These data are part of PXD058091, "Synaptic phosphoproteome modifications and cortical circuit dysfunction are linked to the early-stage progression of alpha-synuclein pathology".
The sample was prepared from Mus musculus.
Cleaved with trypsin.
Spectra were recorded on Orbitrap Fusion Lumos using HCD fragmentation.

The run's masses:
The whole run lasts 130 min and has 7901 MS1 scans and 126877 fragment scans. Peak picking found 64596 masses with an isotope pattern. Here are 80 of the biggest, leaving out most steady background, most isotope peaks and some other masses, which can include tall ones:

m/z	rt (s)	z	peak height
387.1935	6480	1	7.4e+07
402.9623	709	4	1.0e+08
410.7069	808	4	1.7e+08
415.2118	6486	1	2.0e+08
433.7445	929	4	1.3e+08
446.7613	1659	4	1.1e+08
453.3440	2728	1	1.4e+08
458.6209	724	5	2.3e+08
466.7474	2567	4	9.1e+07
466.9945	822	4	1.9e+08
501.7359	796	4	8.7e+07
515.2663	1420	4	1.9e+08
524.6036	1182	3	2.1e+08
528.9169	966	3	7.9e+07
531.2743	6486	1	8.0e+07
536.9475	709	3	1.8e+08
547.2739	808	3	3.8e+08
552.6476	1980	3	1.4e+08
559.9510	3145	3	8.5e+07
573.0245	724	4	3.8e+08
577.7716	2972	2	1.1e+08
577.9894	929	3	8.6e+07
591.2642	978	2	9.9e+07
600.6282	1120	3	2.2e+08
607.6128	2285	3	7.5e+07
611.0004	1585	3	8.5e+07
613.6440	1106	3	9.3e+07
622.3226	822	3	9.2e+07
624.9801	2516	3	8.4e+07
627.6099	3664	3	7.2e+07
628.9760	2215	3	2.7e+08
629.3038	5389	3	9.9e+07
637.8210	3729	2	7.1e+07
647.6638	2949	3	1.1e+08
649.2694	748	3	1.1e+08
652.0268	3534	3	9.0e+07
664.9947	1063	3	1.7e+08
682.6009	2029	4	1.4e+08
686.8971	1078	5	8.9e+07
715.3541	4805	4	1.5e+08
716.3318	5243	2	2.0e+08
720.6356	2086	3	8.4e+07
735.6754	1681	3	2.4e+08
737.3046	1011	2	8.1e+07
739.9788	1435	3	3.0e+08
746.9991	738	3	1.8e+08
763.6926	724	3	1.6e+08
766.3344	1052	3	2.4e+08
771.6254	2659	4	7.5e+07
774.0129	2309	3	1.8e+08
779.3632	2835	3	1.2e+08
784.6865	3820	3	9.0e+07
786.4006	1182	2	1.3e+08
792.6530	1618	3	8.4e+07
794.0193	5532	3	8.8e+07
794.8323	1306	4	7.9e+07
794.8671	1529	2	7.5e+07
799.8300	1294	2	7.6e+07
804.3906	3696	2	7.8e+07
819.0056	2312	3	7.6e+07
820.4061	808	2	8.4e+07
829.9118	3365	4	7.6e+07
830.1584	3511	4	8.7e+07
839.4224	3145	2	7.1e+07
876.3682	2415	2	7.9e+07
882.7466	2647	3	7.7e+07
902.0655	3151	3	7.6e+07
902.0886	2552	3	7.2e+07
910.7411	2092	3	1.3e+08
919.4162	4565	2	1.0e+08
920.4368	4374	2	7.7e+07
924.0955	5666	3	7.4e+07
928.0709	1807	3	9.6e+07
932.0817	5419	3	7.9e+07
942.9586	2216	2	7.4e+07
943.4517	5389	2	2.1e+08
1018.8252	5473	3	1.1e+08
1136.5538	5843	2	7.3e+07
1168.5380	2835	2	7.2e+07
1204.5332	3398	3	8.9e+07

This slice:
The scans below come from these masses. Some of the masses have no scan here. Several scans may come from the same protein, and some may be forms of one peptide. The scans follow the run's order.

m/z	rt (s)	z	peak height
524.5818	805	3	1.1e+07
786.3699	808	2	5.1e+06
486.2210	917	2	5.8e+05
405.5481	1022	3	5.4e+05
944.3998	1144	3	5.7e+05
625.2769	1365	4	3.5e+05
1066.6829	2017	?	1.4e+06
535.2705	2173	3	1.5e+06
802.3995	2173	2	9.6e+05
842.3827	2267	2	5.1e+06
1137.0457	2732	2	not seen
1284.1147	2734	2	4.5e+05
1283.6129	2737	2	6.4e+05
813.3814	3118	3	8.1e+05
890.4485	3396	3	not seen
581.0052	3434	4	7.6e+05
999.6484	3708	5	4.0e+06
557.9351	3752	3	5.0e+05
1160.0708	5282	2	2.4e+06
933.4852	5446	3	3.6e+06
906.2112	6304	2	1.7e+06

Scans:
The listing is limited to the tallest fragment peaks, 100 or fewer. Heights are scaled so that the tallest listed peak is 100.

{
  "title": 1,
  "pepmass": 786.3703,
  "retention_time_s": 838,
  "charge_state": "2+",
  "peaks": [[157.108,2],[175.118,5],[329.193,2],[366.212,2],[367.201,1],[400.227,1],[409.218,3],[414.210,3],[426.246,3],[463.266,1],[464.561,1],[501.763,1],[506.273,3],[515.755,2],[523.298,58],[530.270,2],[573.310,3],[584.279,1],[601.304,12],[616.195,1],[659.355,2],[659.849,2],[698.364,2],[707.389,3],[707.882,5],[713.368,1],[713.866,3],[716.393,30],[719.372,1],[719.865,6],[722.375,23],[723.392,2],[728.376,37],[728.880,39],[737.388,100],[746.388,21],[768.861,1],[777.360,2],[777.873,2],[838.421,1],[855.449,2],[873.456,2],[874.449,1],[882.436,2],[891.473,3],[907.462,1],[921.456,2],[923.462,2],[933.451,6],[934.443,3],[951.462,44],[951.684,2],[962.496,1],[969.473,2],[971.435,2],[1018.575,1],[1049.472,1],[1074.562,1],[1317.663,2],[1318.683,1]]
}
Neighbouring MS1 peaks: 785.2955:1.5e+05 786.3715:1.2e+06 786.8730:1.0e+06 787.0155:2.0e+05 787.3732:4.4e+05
Call: RGSSAAAPPSS[Phospho]PPPGR (very strong)
Identified fragments: {"157.108": "y1-H2O", "175.118": "y1", "329.193": "y3", "409.218": "y4-NH3", "426.246": "y4", "506.273": "y5-NH3", "523.298": "y5", "530.270": "b6", "573.310": "a7", "584.279": "b7-NH3", "601.304": "b7", "698.364": "b8", "737.388": "precursor-H3PO4^2+", "777.360": "precursor-H2O^2+", "873.456": "y9-H3PO4", "882.436": "b10", "951.462": "b11-H3PO4", "971.435": "y9", "1317.663": "y15-H3PO4"}

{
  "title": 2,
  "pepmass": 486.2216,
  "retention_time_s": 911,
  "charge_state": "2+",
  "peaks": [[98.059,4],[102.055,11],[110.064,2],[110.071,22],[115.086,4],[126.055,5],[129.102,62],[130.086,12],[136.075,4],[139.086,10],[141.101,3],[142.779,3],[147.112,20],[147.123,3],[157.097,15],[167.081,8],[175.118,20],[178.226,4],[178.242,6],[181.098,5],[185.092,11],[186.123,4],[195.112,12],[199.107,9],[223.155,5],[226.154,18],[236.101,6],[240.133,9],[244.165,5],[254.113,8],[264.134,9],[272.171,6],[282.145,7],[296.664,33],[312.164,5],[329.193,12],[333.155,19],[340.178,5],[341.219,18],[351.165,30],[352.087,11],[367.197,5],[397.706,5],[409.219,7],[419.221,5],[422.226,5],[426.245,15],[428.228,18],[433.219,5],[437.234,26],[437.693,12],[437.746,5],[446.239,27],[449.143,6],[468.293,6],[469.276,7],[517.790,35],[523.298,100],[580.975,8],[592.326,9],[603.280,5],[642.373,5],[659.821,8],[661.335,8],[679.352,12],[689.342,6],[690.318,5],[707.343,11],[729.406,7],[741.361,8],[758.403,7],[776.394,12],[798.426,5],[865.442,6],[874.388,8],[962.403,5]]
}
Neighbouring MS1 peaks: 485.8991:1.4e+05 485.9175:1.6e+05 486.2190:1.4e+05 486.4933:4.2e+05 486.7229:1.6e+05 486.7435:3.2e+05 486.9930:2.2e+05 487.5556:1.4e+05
Compared with scan 1, the neutral mass is about 600.30 Da lighter. Shared peaks include scan 1's y1, y3, y4 and y5. Shifted by that mass: scan 1's b10 to 282.145 (b3 here).
Call: PPSS[Phospho]PPPGR (very strong)
Identified fragments: {"175.118": "y1", "195.112": "b2", "264.134": "b3-H2O", "282.145": "b3", "296.664": "y6-H3PO4^2+", "312.164": "y3-NH3", "329.193": "y3", "340.178": "y7-H3PO4^2+", "351.165": "b4-H3PO4", "352.087": "int PSS[Phospho]", "409.219": "y4-NH3", "426.245": "y4", "437.234": "precursor-H3PO4^2+", "437.693": "y8^2+", "449.143": "b4", "523.298": "y5", "592.326": "y6-H3PO4", "679.352": "y7-H3PO4", "776.394": "y8-H3PO4", "874.388": "y8"}

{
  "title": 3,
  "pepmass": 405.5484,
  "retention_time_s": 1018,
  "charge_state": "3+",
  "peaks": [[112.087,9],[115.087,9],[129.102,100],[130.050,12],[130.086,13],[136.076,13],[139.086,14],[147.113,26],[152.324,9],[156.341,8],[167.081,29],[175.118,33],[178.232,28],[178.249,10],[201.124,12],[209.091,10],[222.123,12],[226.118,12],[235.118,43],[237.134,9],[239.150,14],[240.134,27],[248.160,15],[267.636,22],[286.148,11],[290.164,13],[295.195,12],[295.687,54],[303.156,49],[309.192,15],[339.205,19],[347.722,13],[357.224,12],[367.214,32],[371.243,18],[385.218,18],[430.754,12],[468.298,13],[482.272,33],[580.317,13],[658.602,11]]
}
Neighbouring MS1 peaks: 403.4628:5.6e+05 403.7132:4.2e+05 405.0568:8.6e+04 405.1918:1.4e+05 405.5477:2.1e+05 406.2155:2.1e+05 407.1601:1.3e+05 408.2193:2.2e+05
Call: no confident match

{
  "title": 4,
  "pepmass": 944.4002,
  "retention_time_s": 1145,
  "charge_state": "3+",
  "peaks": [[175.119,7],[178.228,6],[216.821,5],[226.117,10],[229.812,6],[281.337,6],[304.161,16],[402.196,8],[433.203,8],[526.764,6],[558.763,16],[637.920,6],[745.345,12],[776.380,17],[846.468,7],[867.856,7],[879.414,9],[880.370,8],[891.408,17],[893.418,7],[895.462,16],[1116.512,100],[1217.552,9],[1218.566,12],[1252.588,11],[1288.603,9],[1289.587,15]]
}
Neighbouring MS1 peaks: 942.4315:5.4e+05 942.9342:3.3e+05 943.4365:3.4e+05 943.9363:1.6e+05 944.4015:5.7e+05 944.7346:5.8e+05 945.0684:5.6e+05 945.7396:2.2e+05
Call: KSADAGSQKDS[Phospho]DDSAATPQDETIEER (weak); KSADAGSQKDSDDS[Phospho]AATPQDETIEER (very weak); KSADAGS[Phospho]QKDSDDSAATPQDETIEER (very weak); KSADAGSQKDSDDSAAT[Phospho]PQDETIEER (very weak)
The doubt is over which residue is modified.
Identified fragments (best match): {"175.119": "y1", "226.117": "int PQ", "304.161": "y2", "402.196": "b4", "433.203": "y3", "558.763": "y9^2+", "745.345": "b8", "776.380": "y6", "891.408": "y7", "1116.512": "y9", "1217.552": "y10", "1288.603": "y11"}

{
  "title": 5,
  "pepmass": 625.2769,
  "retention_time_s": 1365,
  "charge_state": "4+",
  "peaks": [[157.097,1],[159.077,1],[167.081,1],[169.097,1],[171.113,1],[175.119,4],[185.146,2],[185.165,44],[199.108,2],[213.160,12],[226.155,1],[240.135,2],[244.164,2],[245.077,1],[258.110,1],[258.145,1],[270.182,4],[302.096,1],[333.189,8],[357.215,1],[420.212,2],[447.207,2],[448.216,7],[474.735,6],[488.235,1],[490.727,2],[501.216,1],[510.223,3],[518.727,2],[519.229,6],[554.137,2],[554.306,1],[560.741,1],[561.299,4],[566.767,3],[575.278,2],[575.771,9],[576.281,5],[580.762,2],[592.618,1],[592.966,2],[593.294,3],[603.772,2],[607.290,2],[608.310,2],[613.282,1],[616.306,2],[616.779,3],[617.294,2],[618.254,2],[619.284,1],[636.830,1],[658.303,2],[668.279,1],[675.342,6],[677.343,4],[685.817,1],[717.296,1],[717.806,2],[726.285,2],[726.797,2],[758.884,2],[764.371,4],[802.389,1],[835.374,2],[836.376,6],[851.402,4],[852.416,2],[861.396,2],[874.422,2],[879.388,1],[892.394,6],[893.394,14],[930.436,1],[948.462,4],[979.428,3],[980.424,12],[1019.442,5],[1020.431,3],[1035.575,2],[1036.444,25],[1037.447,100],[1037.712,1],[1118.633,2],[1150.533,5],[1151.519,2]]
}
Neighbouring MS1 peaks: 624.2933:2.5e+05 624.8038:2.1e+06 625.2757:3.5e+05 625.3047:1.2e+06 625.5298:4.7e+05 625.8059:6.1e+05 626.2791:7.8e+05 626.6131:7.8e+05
Call: GKSS[Phospho]PKENPDDSEVPSSSGIDSAK (weak); GKS[Phospho]SPKENPDDSEVPSSSGIDSAK (very weak); GKSSPKENPDDS[Phospho]EVPSSSGIDSAK (very weak)
The doubt is over which residue is modified.
Identified fragments (best match): {"169.097": "b2-NH3", "258.145": "y5-H2O^2+", "420.212": "y4", "474.735": "y10^2+", "560.741": "b10^2+", "618.254": "b11^2+", "677.343": "y7", "717.296": "b13-H2O^2+", "726.285": "b13^2+", "764.371": "y8", "851.402": "y9", "930.436": "y10-H2O", "948.462": "y10"}

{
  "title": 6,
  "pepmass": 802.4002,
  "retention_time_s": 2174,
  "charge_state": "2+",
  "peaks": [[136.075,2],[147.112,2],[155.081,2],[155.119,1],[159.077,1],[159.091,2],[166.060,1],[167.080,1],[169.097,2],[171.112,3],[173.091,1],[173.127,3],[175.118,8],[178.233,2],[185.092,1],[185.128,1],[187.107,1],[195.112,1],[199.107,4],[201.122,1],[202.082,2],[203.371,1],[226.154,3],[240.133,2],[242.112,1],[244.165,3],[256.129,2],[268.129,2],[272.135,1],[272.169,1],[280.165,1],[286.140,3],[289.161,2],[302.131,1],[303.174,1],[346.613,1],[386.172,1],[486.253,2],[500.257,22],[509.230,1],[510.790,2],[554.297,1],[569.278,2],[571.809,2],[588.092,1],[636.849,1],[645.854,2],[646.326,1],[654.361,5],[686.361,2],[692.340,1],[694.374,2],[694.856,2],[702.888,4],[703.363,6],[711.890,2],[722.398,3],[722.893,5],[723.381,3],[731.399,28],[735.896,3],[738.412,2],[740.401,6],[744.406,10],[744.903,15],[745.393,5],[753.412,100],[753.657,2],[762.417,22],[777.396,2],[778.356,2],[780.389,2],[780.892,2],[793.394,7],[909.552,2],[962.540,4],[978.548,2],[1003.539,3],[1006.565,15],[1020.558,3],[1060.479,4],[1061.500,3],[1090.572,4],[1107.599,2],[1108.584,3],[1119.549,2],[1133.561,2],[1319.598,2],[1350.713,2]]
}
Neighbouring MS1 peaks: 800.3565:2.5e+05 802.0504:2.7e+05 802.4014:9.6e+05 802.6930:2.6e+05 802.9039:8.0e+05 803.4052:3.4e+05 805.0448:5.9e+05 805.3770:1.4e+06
Call: TPSISPVRVS[Phospho]PNNR (very strong)
Identified fragments: {"167.080": "int PS-H2O", "171.112": "a2", "173.127": "int SI-CO", "175.118": "y1", "185.092": "int PS", "199.107": "b2", "201.122": "int SI", "268.129": "b3-H2O", "272.135": "y2-NH3", "286.140": "b3", "289.161": "y2", "486.253": "b5", "500.257": "y4", "510.790": "y9-H3PO4^2+", "554.297": "y10-H3PO4^2+", "569.278": "y5-H3PO4", "654.361": "y12-H3PO4^2+", "702.888": "y13-H3PO4^2+", "753.412": "precursor-H3PO4^2+", "793.394": "precursor-H2O^2+", "1006.565": "b10-H3PO4", "1020.558": "y9-H3PO4", "1107.599": "y10-H3PO4"}

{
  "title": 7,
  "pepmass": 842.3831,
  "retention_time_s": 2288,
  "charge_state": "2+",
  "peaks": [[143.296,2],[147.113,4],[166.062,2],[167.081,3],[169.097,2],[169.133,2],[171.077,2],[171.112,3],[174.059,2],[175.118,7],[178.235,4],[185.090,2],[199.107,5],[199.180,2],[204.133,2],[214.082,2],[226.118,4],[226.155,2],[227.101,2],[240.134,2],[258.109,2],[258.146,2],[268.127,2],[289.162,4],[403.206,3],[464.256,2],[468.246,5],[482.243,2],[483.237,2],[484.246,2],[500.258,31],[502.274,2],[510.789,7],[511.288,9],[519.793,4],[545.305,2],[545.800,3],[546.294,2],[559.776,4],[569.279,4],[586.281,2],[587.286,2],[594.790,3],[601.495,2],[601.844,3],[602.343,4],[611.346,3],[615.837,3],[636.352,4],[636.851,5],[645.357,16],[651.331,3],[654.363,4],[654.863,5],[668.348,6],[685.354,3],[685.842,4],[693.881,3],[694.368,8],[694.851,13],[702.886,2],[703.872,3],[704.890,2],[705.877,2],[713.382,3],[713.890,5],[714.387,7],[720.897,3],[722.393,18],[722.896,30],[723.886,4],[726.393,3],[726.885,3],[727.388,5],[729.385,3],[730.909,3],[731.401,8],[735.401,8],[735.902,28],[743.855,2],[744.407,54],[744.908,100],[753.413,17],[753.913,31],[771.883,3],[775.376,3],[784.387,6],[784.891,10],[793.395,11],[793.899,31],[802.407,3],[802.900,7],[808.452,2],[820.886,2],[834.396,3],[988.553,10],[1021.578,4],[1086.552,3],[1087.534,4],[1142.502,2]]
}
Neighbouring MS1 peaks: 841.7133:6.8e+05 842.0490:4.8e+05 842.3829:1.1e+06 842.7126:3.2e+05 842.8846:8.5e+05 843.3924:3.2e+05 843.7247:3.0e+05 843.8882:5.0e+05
Against scan 6, this peptide measures about 79.97 Da heavier. The peaks in common include scan 6's y1, y2 and y4.
Call: T[Phospho]PSISPVRVS[Phospho]PNNR (moderate); TPSIS[Phospho]PVRVS[Phospho]PNNR (very weak); TPS[Phospho]ISPVRVS[Phospho]PNNR (very weak)
The doubt is over which residue is modified.
Identified fragments (best match): {"175.118": "y1", "268.127": "b3-H3PO4", "289.162": "y2", "403.206": "y3", "468.246": "b5-H3PO4", "483.237": "y4-NH3", "500.258": "y4", "510.789": "y9-H3PO4^2+", "559.776": "y9^2+", "569.279": "y5-H3PO4", "654.363": "y12-H3PO4^2+", "654.863": "y12-H3PO4^2+ 13C", "668.348": "y6-H3PO4", "702.886": "y13-H3PO4^2+", "793.395": "precursor-H3PO4^2+"}

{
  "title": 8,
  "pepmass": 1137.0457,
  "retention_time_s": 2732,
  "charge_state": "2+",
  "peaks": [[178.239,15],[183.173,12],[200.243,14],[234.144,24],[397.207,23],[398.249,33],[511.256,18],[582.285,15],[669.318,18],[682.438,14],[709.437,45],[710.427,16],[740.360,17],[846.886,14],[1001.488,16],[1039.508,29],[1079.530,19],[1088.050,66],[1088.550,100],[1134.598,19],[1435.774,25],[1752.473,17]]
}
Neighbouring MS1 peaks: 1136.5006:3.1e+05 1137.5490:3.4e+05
Call: LQRPLTPGS[Phospho]SDSLTASANYSK (weak); LQRPLTPGSS[Phospho]DSLTASANYSK (very weak); LQRPLTPGSSDS[Phospho]LTASANYSK (very weak)
The doubt is over which residue is modified.
Identified fragments (best match): {"234.144": "y2", "397.207": "y3", "398.249": "b3", "511.256": "y4", "582.285": "y5", "669.318": "y6", "709.437": "b6", "740.360": "y7", "1088.050": "precursor-H3PO4^2+", "1088.550": "precursor-H3PO4^2+ 13C", "1134.598": "b11-H3PO4"}

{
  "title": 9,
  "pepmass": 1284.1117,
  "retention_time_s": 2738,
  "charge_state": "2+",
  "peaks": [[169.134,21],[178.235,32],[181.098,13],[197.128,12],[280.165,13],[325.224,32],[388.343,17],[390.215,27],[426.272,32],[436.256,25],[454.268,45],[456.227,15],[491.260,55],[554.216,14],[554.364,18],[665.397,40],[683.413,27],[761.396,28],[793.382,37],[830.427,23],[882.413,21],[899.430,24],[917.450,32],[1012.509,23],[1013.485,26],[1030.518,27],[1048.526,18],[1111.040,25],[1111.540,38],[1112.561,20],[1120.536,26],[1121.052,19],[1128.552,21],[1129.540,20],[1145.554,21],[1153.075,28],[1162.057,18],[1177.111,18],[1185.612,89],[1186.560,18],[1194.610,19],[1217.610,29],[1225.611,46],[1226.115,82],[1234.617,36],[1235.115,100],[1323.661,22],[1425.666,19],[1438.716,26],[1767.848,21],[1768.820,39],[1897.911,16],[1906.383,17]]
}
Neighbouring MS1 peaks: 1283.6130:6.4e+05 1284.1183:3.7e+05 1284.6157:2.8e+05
Call: KTPVKEPNSENVDISS[Phospho]GGGVTGWK as its M+1 isotope (moderate); KTPVKEPNSENVDIS[Phospho]SGGGVTGWK as its M+1 isotope (very weak); KTPVKEPNSEN[Deamidated]VDIS[Phospho]SGGGVTGWK (very weak)
Identified fragments (best match): {"325.224": "int PVK", "390.215": "y3", "426.272": "b4", "454.268": "int PVKE", "491.260": "y4", "554.364": "b5", "665.397": "b6-H2O", "683.413": "b6", "761.396": "y8", "830.427": "y9-H3PO4", "917.450": "y10-H3PO4", "1030.518": "y11-H3PO4", "1120.536": "y21^2+", "1145.554": "y12-H3PO4", "1234.617": "precursor-H3PO4^2+", "1235.115": "precursor-H3PO4^2+ 13C", "1438.716": "b13"}

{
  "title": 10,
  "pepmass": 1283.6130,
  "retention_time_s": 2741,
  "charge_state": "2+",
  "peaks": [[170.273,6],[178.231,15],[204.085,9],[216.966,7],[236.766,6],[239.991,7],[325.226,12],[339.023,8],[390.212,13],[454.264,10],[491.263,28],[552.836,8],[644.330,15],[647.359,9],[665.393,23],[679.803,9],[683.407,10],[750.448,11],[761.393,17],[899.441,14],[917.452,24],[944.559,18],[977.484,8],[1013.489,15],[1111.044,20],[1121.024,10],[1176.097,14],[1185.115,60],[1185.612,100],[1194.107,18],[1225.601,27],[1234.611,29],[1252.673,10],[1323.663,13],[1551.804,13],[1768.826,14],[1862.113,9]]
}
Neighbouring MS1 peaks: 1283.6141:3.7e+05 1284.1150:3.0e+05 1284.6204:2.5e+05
Call: KTPVKEPNSENVDISS[Phospho]GGGVTGWK (moderate); KTPVKEPNSENVDIS[Phospho]SGGGVTGWK (very weak)
The doubt is over which residue is modified.
Identified fragments (best match): {"325.226": "int PVK", "390.212": "y3", "454.264": "int PVKE", "491.263": "y4", "647.359": "y6", "665.393": "b6-H2O", "683.407": "b6", "761.393": "y8", "917.452": "y10-H3PO4", "1234.611": "precursor-H3PO4^2+", "1551.804": "b14"}

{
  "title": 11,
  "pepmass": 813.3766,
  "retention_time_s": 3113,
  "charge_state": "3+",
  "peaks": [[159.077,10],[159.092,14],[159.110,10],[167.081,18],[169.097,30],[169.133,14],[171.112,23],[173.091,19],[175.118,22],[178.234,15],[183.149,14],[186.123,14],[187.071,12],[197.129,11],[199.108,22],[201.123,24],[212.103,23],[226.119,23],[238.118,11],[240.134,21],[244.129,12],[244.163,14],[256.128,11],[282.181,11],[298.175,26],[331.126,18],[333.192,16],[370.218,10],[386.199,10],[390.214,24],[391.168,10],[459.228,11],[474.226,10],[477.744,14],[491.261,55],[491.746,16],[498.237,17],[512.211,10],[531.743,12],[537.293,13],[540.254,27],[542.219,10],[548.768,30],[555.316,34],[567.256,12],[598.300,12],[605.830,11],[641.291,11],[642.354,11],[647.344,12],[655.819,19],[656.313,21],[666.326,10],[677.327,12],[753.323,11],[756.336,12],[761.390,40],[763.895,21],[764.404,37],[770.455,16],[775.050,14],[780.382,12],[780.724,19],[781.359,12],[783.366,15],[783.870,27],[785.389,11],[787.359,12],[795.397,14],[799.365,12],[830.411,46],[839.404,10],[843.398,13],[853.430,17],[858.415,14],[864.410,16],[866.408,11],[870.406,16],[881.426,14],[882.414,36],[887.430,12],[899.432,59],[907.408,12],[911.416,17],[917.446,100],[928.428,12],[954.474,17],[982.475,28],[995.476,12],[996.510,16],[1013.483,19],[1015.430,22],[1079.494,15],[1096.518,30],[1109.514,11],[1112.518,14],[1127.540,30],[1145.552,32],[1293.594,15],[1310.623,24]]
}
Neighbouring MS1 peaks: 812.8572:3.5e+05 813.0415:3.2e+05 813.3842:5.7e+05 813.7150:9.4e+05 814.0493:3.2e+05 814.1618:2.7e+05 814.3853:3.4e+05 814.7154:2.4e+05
Call: TPVKEPNSENVDISS[Phospho]GGGVTGWK (strong)
Identified fragments: {"159.077": "int TG", "159.092": "W immonium", "169.133": "int PV-CO", "171.112": "a2", "197.129": "int PV", "199.108": "b2", "201.123": "int IS", "212.103": "int PN", "298.175": "b3", "331.126": "int NSE", "333.192": "y2", "390.214": "y3", "459.228": "y10-H3PO4^2+", "491.261": "y4", "491.746": "b9^2+", "540.254": "b10-NH3^2+", "542.219": "int PNSEN", "548.768": "b10^2+", "555.316": "b5", "598.300": "b11^2+", "641.291": "int PNSENV", "647.344": "y6", "655.819": "b12^2+", "761.390": "y8", "780.724": "precursor-H3PO4^3+", "830.411": "y9-H3PO4", "853.430": "b8", "917.446": "y10-H3PO4", "982.475": "b9", "1015.430": "y10", "1079.494": "b10-NH3", "1096.518": "b10", "1145.552": "y12-H3PO4", "1293.594": "b12-NH3", "1310.623": "b12"}

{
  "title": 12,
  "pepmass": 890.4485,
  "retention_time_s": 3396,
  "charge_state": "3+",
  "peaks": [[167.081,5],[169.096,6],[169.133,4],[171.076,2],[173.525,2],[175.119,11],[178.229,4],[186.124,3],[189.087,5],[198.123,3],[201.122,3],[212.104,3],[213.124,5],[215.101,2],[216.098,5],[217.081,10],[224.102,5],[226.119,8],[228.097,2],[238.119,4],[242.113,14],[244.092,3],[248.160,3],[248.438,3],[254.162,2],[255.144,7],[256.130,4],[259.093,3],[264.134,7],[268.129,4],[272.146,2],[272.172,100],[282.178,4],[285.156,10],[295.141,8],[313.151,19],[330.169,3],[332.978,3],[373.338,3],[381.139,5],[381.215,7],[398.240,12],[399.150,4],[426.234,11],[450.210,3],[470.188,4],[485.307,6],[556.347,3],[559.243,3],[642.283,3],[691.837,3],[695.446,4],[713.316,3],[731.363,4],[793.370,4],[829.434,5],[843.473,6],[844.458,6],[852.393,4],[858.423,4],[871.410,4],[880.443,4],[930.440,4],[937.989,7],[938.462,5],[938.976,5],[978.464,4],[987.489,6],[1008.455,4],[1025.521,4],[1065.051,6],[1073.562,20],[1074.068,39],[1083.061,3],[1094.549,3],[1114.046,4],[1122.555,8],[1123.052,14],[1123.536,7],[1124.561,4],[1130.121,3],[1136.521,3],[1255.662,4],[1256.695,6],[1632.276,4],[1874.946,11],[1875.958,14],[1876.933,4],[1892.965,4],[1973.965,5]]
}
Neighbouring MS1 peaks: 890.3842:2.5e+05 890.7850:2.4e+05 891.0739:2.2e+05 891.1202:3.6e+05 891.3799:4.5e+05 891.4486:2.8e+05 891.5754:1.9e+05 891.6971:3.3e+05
Call: SGPALPPEGTLARS[Phospho]PSIDSIQKDPR (strong)
Identified fragments: {"175.119": "y1", "224.102": "b3-H2O", "226.119": "int GPA", "242.113": "b3", "254.162": "y2-H2O", "255.144": "y2-NH3", "272.172": "y2", "285.156": "a4", "295.141": "b4-H2O", "313.151": "b4", "398.240": "a5", "426.234": "b5", "843.473": "y7", "1073.562": "b12-H2O", "1114.046": "y20-NH3^2+", "1122.555": "y20^2+", "1123.052": "y20^2+ 13C", "1255.662": "y11"}

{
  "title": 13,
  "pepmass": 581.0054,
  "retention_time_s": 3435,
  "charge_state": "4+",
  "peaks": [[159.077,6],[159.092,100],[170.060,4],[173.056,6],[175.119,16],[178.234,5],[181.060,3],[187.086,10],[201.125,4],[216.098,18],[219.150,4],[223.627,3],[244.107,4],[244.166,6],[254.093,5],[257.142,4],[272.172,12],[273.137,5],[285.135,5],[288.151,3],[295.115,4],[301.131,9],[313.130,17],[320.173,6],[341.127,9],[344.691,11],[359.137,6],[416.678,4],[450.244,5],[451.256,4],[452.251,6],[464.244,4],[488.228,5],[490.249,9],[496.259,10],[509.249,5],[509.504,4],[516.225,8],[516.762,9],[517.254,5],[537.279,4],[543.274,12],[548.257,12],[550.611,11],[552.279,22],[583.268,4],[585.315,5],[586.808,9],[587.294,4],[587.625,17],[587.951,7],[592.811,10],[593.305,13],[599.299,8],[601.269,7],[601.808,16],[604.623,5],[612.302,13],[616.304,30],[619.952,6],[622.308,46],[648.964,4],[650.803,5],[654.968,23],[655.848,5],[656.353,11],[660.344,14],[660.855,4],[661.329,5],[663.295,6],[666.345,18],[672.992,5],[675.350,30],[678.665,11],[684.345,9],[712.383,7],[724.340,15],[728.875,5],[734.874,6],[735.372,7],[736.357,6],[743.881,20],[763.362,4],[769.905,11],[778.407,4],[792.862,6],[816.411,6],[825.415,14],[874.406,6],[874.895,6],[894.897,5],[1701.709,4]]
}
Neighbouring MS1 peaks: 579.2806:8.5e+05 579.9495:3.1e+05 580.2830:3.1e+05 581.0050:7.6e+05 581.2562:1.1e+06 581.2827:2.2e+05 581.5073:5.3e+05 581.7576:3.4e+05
Call: DGWSQYHFVAS[Phospho]SSTIERDR (weak); DGWSQYHFVASS[Phospho]STIERDR (very weak); DGWSQYHFVASSS[Phospho]TIERDR (very weak); DGWSQYHFVASSST[Phospho]IERDR (very weak)
The doubt is over which residue is modified.
Identified fragments (best match): {"159.092": "W immonium", "173.056": "b2", "175.119": "y1", "223.627": "y3^2+", "288.151": "y4^2+", "341.127": "b3-H2O", "344.691": "y5^2+", "359.137": "b3", "516.225": "int SQYH", "516.762": "y9-H3PO4^2+", "552.279": "y10-H3PO4^2+", "583.268": "y14^3+", "601.269": "y10^2+", "601.808": "y11-H3PO4^2+", "650.803": "y11^2+", "654.968": "y16^3+", "675.350": "y12-H3PO4^2+", "724.340": "y12^2+", "743.881": "y13-H3PO4^2+", "792.862": "y13^2+", "825.415": "y14-H3PO4^2+", "874.406": "y14^2+"}

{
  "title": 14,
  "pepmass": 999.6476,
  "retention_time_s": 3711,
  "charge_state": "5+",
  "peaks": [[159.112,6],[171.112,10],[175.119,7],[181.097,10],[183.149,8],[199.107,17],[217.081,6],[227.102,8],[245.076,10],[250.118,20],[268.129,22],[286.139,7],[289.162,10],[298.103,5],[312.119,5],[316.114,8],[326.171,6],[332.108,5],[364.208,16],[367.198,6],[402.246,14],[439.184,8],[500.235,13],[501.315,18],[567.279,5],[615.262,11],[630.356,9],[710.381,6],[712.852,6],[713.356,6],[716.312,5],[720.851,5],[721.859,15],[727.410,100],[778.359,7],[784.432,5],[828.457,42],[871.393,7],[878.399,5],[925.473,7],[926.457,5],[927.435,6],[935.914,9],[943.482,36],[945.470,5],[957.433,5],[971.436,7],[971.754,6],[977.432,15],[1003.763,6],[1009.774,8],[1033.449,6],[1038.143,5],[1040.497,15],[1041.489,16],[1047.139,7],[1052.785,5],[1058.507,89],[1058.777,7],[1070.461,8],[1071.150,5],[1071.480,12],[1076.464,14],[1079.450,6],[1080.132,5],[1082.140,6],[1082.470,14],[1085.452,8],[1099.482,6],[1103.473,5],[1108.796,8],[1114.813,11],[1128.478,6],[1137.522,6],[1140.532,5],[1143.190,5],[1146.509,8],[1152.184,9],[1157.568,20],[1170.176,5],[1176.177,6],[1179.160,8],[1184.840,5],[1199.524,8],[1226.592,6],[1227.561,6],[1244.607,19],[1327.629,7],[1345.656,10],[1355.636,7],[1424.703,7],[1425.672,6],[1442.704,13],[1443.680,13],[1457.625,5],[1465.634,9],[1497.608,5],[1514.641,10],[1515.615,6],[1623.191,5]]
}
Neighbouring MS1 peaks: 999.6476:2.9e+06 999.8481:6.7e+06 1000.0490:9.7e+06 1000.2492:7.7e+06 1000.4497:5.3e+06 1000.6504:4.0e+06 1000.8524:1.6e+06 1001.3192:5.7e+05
Call: unknown

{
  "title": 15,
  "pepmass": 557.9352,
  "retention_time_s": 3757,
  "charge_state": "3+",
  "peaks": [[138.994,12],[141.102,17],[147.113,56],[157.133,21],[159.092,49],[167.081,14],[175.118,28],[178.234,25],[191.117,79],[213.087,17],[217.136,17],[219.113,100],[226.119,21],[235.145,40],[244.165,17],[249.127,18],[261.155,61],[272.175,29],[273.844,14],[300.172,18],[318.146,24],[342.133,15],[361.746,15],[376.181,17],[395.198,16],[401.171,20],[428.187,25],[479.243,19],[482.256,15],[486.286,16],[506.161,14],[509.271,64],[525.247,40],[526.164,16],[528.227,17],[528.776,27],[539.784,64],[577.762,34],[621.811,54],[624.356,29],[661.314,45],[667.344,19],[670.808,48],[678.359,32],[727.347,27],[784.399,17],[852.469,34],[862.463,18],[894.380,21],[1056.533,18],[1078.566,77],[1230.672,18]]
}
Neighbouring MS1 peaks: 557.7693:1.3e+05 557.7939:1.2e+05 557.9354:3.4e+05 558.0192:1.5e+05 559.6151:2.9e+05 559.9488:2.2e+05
Call: FALWVGRT[Phospho]PTSDNK (strong)
Identified fragments: {"147.113": "y1", "159.092": "W immonium", "191.117": "a2", "219.113": "b2", "261.155": "y2", "272.175": "int LW-CO", "300.172": "int LW", "376.181": "y3", "479.243": "y9-H3PO4^2+", "528.227": "y9^2+", "528.776": "y10-H3PO4^2+", "577.762": "y10^2+", "621.811": "y11-H3PO4^2+", "661.314": "y6", "670.808": "y11^2+", "678.359": "y12-H3PO4^2+", "727.347": "y12^2+", "1056.533": "y10-H3PO4"}

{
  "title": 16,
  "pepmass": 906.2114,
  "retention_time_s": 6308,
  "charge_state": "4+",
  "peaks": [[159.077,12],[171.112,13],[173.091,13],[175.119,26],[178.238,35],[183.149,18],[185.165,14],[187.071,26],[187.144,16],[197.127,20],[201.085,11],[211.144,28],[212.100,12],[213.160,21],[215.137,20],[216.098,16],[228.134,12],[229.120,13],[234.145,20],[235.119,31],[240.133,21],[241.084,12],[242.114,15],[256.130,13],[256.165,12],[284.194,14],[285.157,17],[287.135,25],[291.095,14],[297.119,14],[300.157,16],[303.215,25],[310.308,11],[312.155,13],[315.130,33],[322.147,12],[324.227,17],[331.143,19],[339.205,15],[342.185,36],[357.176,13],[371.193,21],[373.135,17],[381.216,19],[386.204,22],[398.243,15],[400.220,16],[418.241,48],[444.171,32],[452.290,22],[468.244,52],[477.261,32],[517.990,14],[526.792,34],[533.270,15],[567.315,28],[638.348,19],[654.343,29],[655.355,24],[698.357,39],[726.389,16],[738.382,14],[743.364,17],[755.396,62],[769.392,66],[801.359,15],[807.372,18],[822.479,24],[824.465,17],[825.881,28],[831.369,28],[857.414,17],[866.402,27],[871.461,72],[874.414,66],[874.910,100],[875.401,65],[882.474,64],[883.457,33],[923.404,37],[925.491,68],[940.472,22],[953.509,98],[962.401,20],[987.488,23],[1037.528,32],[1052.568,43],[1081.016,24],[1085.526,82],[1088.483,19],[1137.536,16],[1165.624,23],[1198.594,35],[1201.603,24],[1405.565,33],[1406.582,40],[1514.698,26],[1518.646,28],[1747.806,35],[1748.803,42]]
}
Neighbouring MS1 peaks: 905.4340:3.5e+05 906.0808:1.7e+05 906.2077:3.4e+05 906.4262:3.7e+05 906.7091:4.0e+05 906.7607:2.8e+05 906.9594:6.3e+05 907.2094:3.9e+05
Call: MPIIQDALAVLTNAVIIPHSGWENS[Phospho]PLQDDRK (moderate); MPIIQDALAVLTNAVIIPHS[Phospho]GWENSPLQDDRK (very weak)
The doubt is over which residue is modified.
Identified fragments (best match): {"256.165": "int ALA", "285.157": "int NAV", "287.135": "int TNA", "300.157": "int DAL", "303.215": "y2", "324.227": "int PII", "331.143": "int SGW", "339.205": "int PLQ", "342.185": "b3", "357.176": "int IQD", "371.193": "int DALA", "386.204": "int TNAV", "398.243": "int NAVI", "400.220": "int LTNA", "418.241": "y3", "452.290": "int PIIQ", "533.270": "y4", "638.348": "int PIIQDA", "698.357": "b6", "769.392": "b7", "825.881": "y14-H3PO4^2+", "857.414": "y22^3+", "871.461": "y7", "874.414": "y15-H3PO4^2+", "874.910": "y15-H3PO4^2+ 13C", "882.474": "b8", "923.404": "y15^2+", "940.472": "y8-H3PO4", "953.509": "b9", "987.488": "y17-H3PO4^2+", "1052.568": "b10", "1747.806": "y15-H3PO4", "1748.803": "y15-H3PO4 13C"}
Further peaks fit a co-eluting peptide: ADQELMTYSHDNIIC[Carbamidomethyl]GITSVSFSK, charge 3, m/z 906.09; its peaks: b2 187.071, y2 234.145, b3 315.130, y3 381.216, b4 444.171, y4 468.244, y5 567.315, y6 654.343, y7 755.396, y10 1085.526, b12 1405.565, b13 1518.646

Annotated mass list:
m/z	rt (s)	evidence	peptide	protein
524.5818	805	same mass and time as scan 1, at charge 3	RGSSAAAPPSS[Phospho]PPPGR	Stk32c
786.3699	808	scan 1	RGSSAAAPPSS[Phospho]PPPGR	Stk32c
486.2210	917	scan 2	PPSS[Phospho]PPPGR	Stk32c
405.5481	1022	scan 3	unassigned	-
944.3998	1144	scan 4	KSADAGSQKDS[Phospho]DDSAATPQDETIEER (site uncertain)	Trio
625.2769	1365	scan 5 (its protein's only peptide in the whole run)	GKSS[Phospho]PKENPDDSEVPSSSGIDSAK (site uncertain)	Gtf3c3 (rests on one peptide)
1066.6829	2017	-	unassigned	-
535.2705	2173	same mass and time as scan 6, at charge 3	TPSISPVRVS[Phospho]PNNR	Ctnnd2
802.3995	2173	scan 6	TPSISPVRVS[Phospho]PNNR	Ctnnd2
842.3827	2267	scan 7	T[Phospho]PSISPVRVS[Phospho]PNNR (site uncertain)	Ctnnd2
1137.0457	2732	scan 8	LQRPLTPGS[Phospho]SDSLTASANYSK (site uncertain)	Trio
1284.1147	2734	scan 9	KTPVKEPNSENVDISS[Phospho]GGGVTGWK as its M+1 isotope (modification uncertain)	Rab10
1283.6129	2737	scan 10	KTPVKEPNSENVDISS[Phospho]GGGVTGWK (site uncertain)	Rab10
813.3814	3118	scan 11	TPVKEPNSENVDISS[Phospho]GGGVTGWK	Rab10
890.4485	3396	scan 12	SGPALPPEGTLARS[Phospho]PSIDSIQKDPR	Ctnnd2
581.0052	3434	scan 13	DGWSQYHFVAS[Phospho]SSTIERDR (site uncertain)	Ctnnd2
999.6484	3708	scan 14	unassigned	-
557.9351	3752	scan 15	FALWVGRT[Phospho]PTSDNK	Trio
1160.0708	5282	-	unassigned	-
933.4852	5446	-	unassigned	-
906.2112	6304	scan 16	MPIIQDALAVLTNAVIIPHSGWENS[Phospho]PLQDDRK (site uncertain)	Ctnnd2

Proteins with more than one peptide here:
- Scans 1 and 2: 2 peptides of Serine/threonine-protein kinase 32C (Stk32c, Q8QZV4). These scans cover residues 8-23 of its 488 residues.
- Scans 4, 8 and 15: 3 peptides of Triple functional domain protein (Trio, Q0KL02). These scans cover residues 512-532, 1555-1568 and 1808-1833 of its 3102 residues.
- Scans 6, 7, 12, 13 and 16: 4 peptides of Catenin delta-2 (Ctnnd2, O35927). These scans cover residues 516-540, 669-700, 1051-1069 and 1078-1091 of its 1247 residues.
- Scans 9, 10 and 11: 2 peptides of Ras-related protein Rab-10 (Rab10, P61027). These scans cover residues 173-196 of its 200 residues.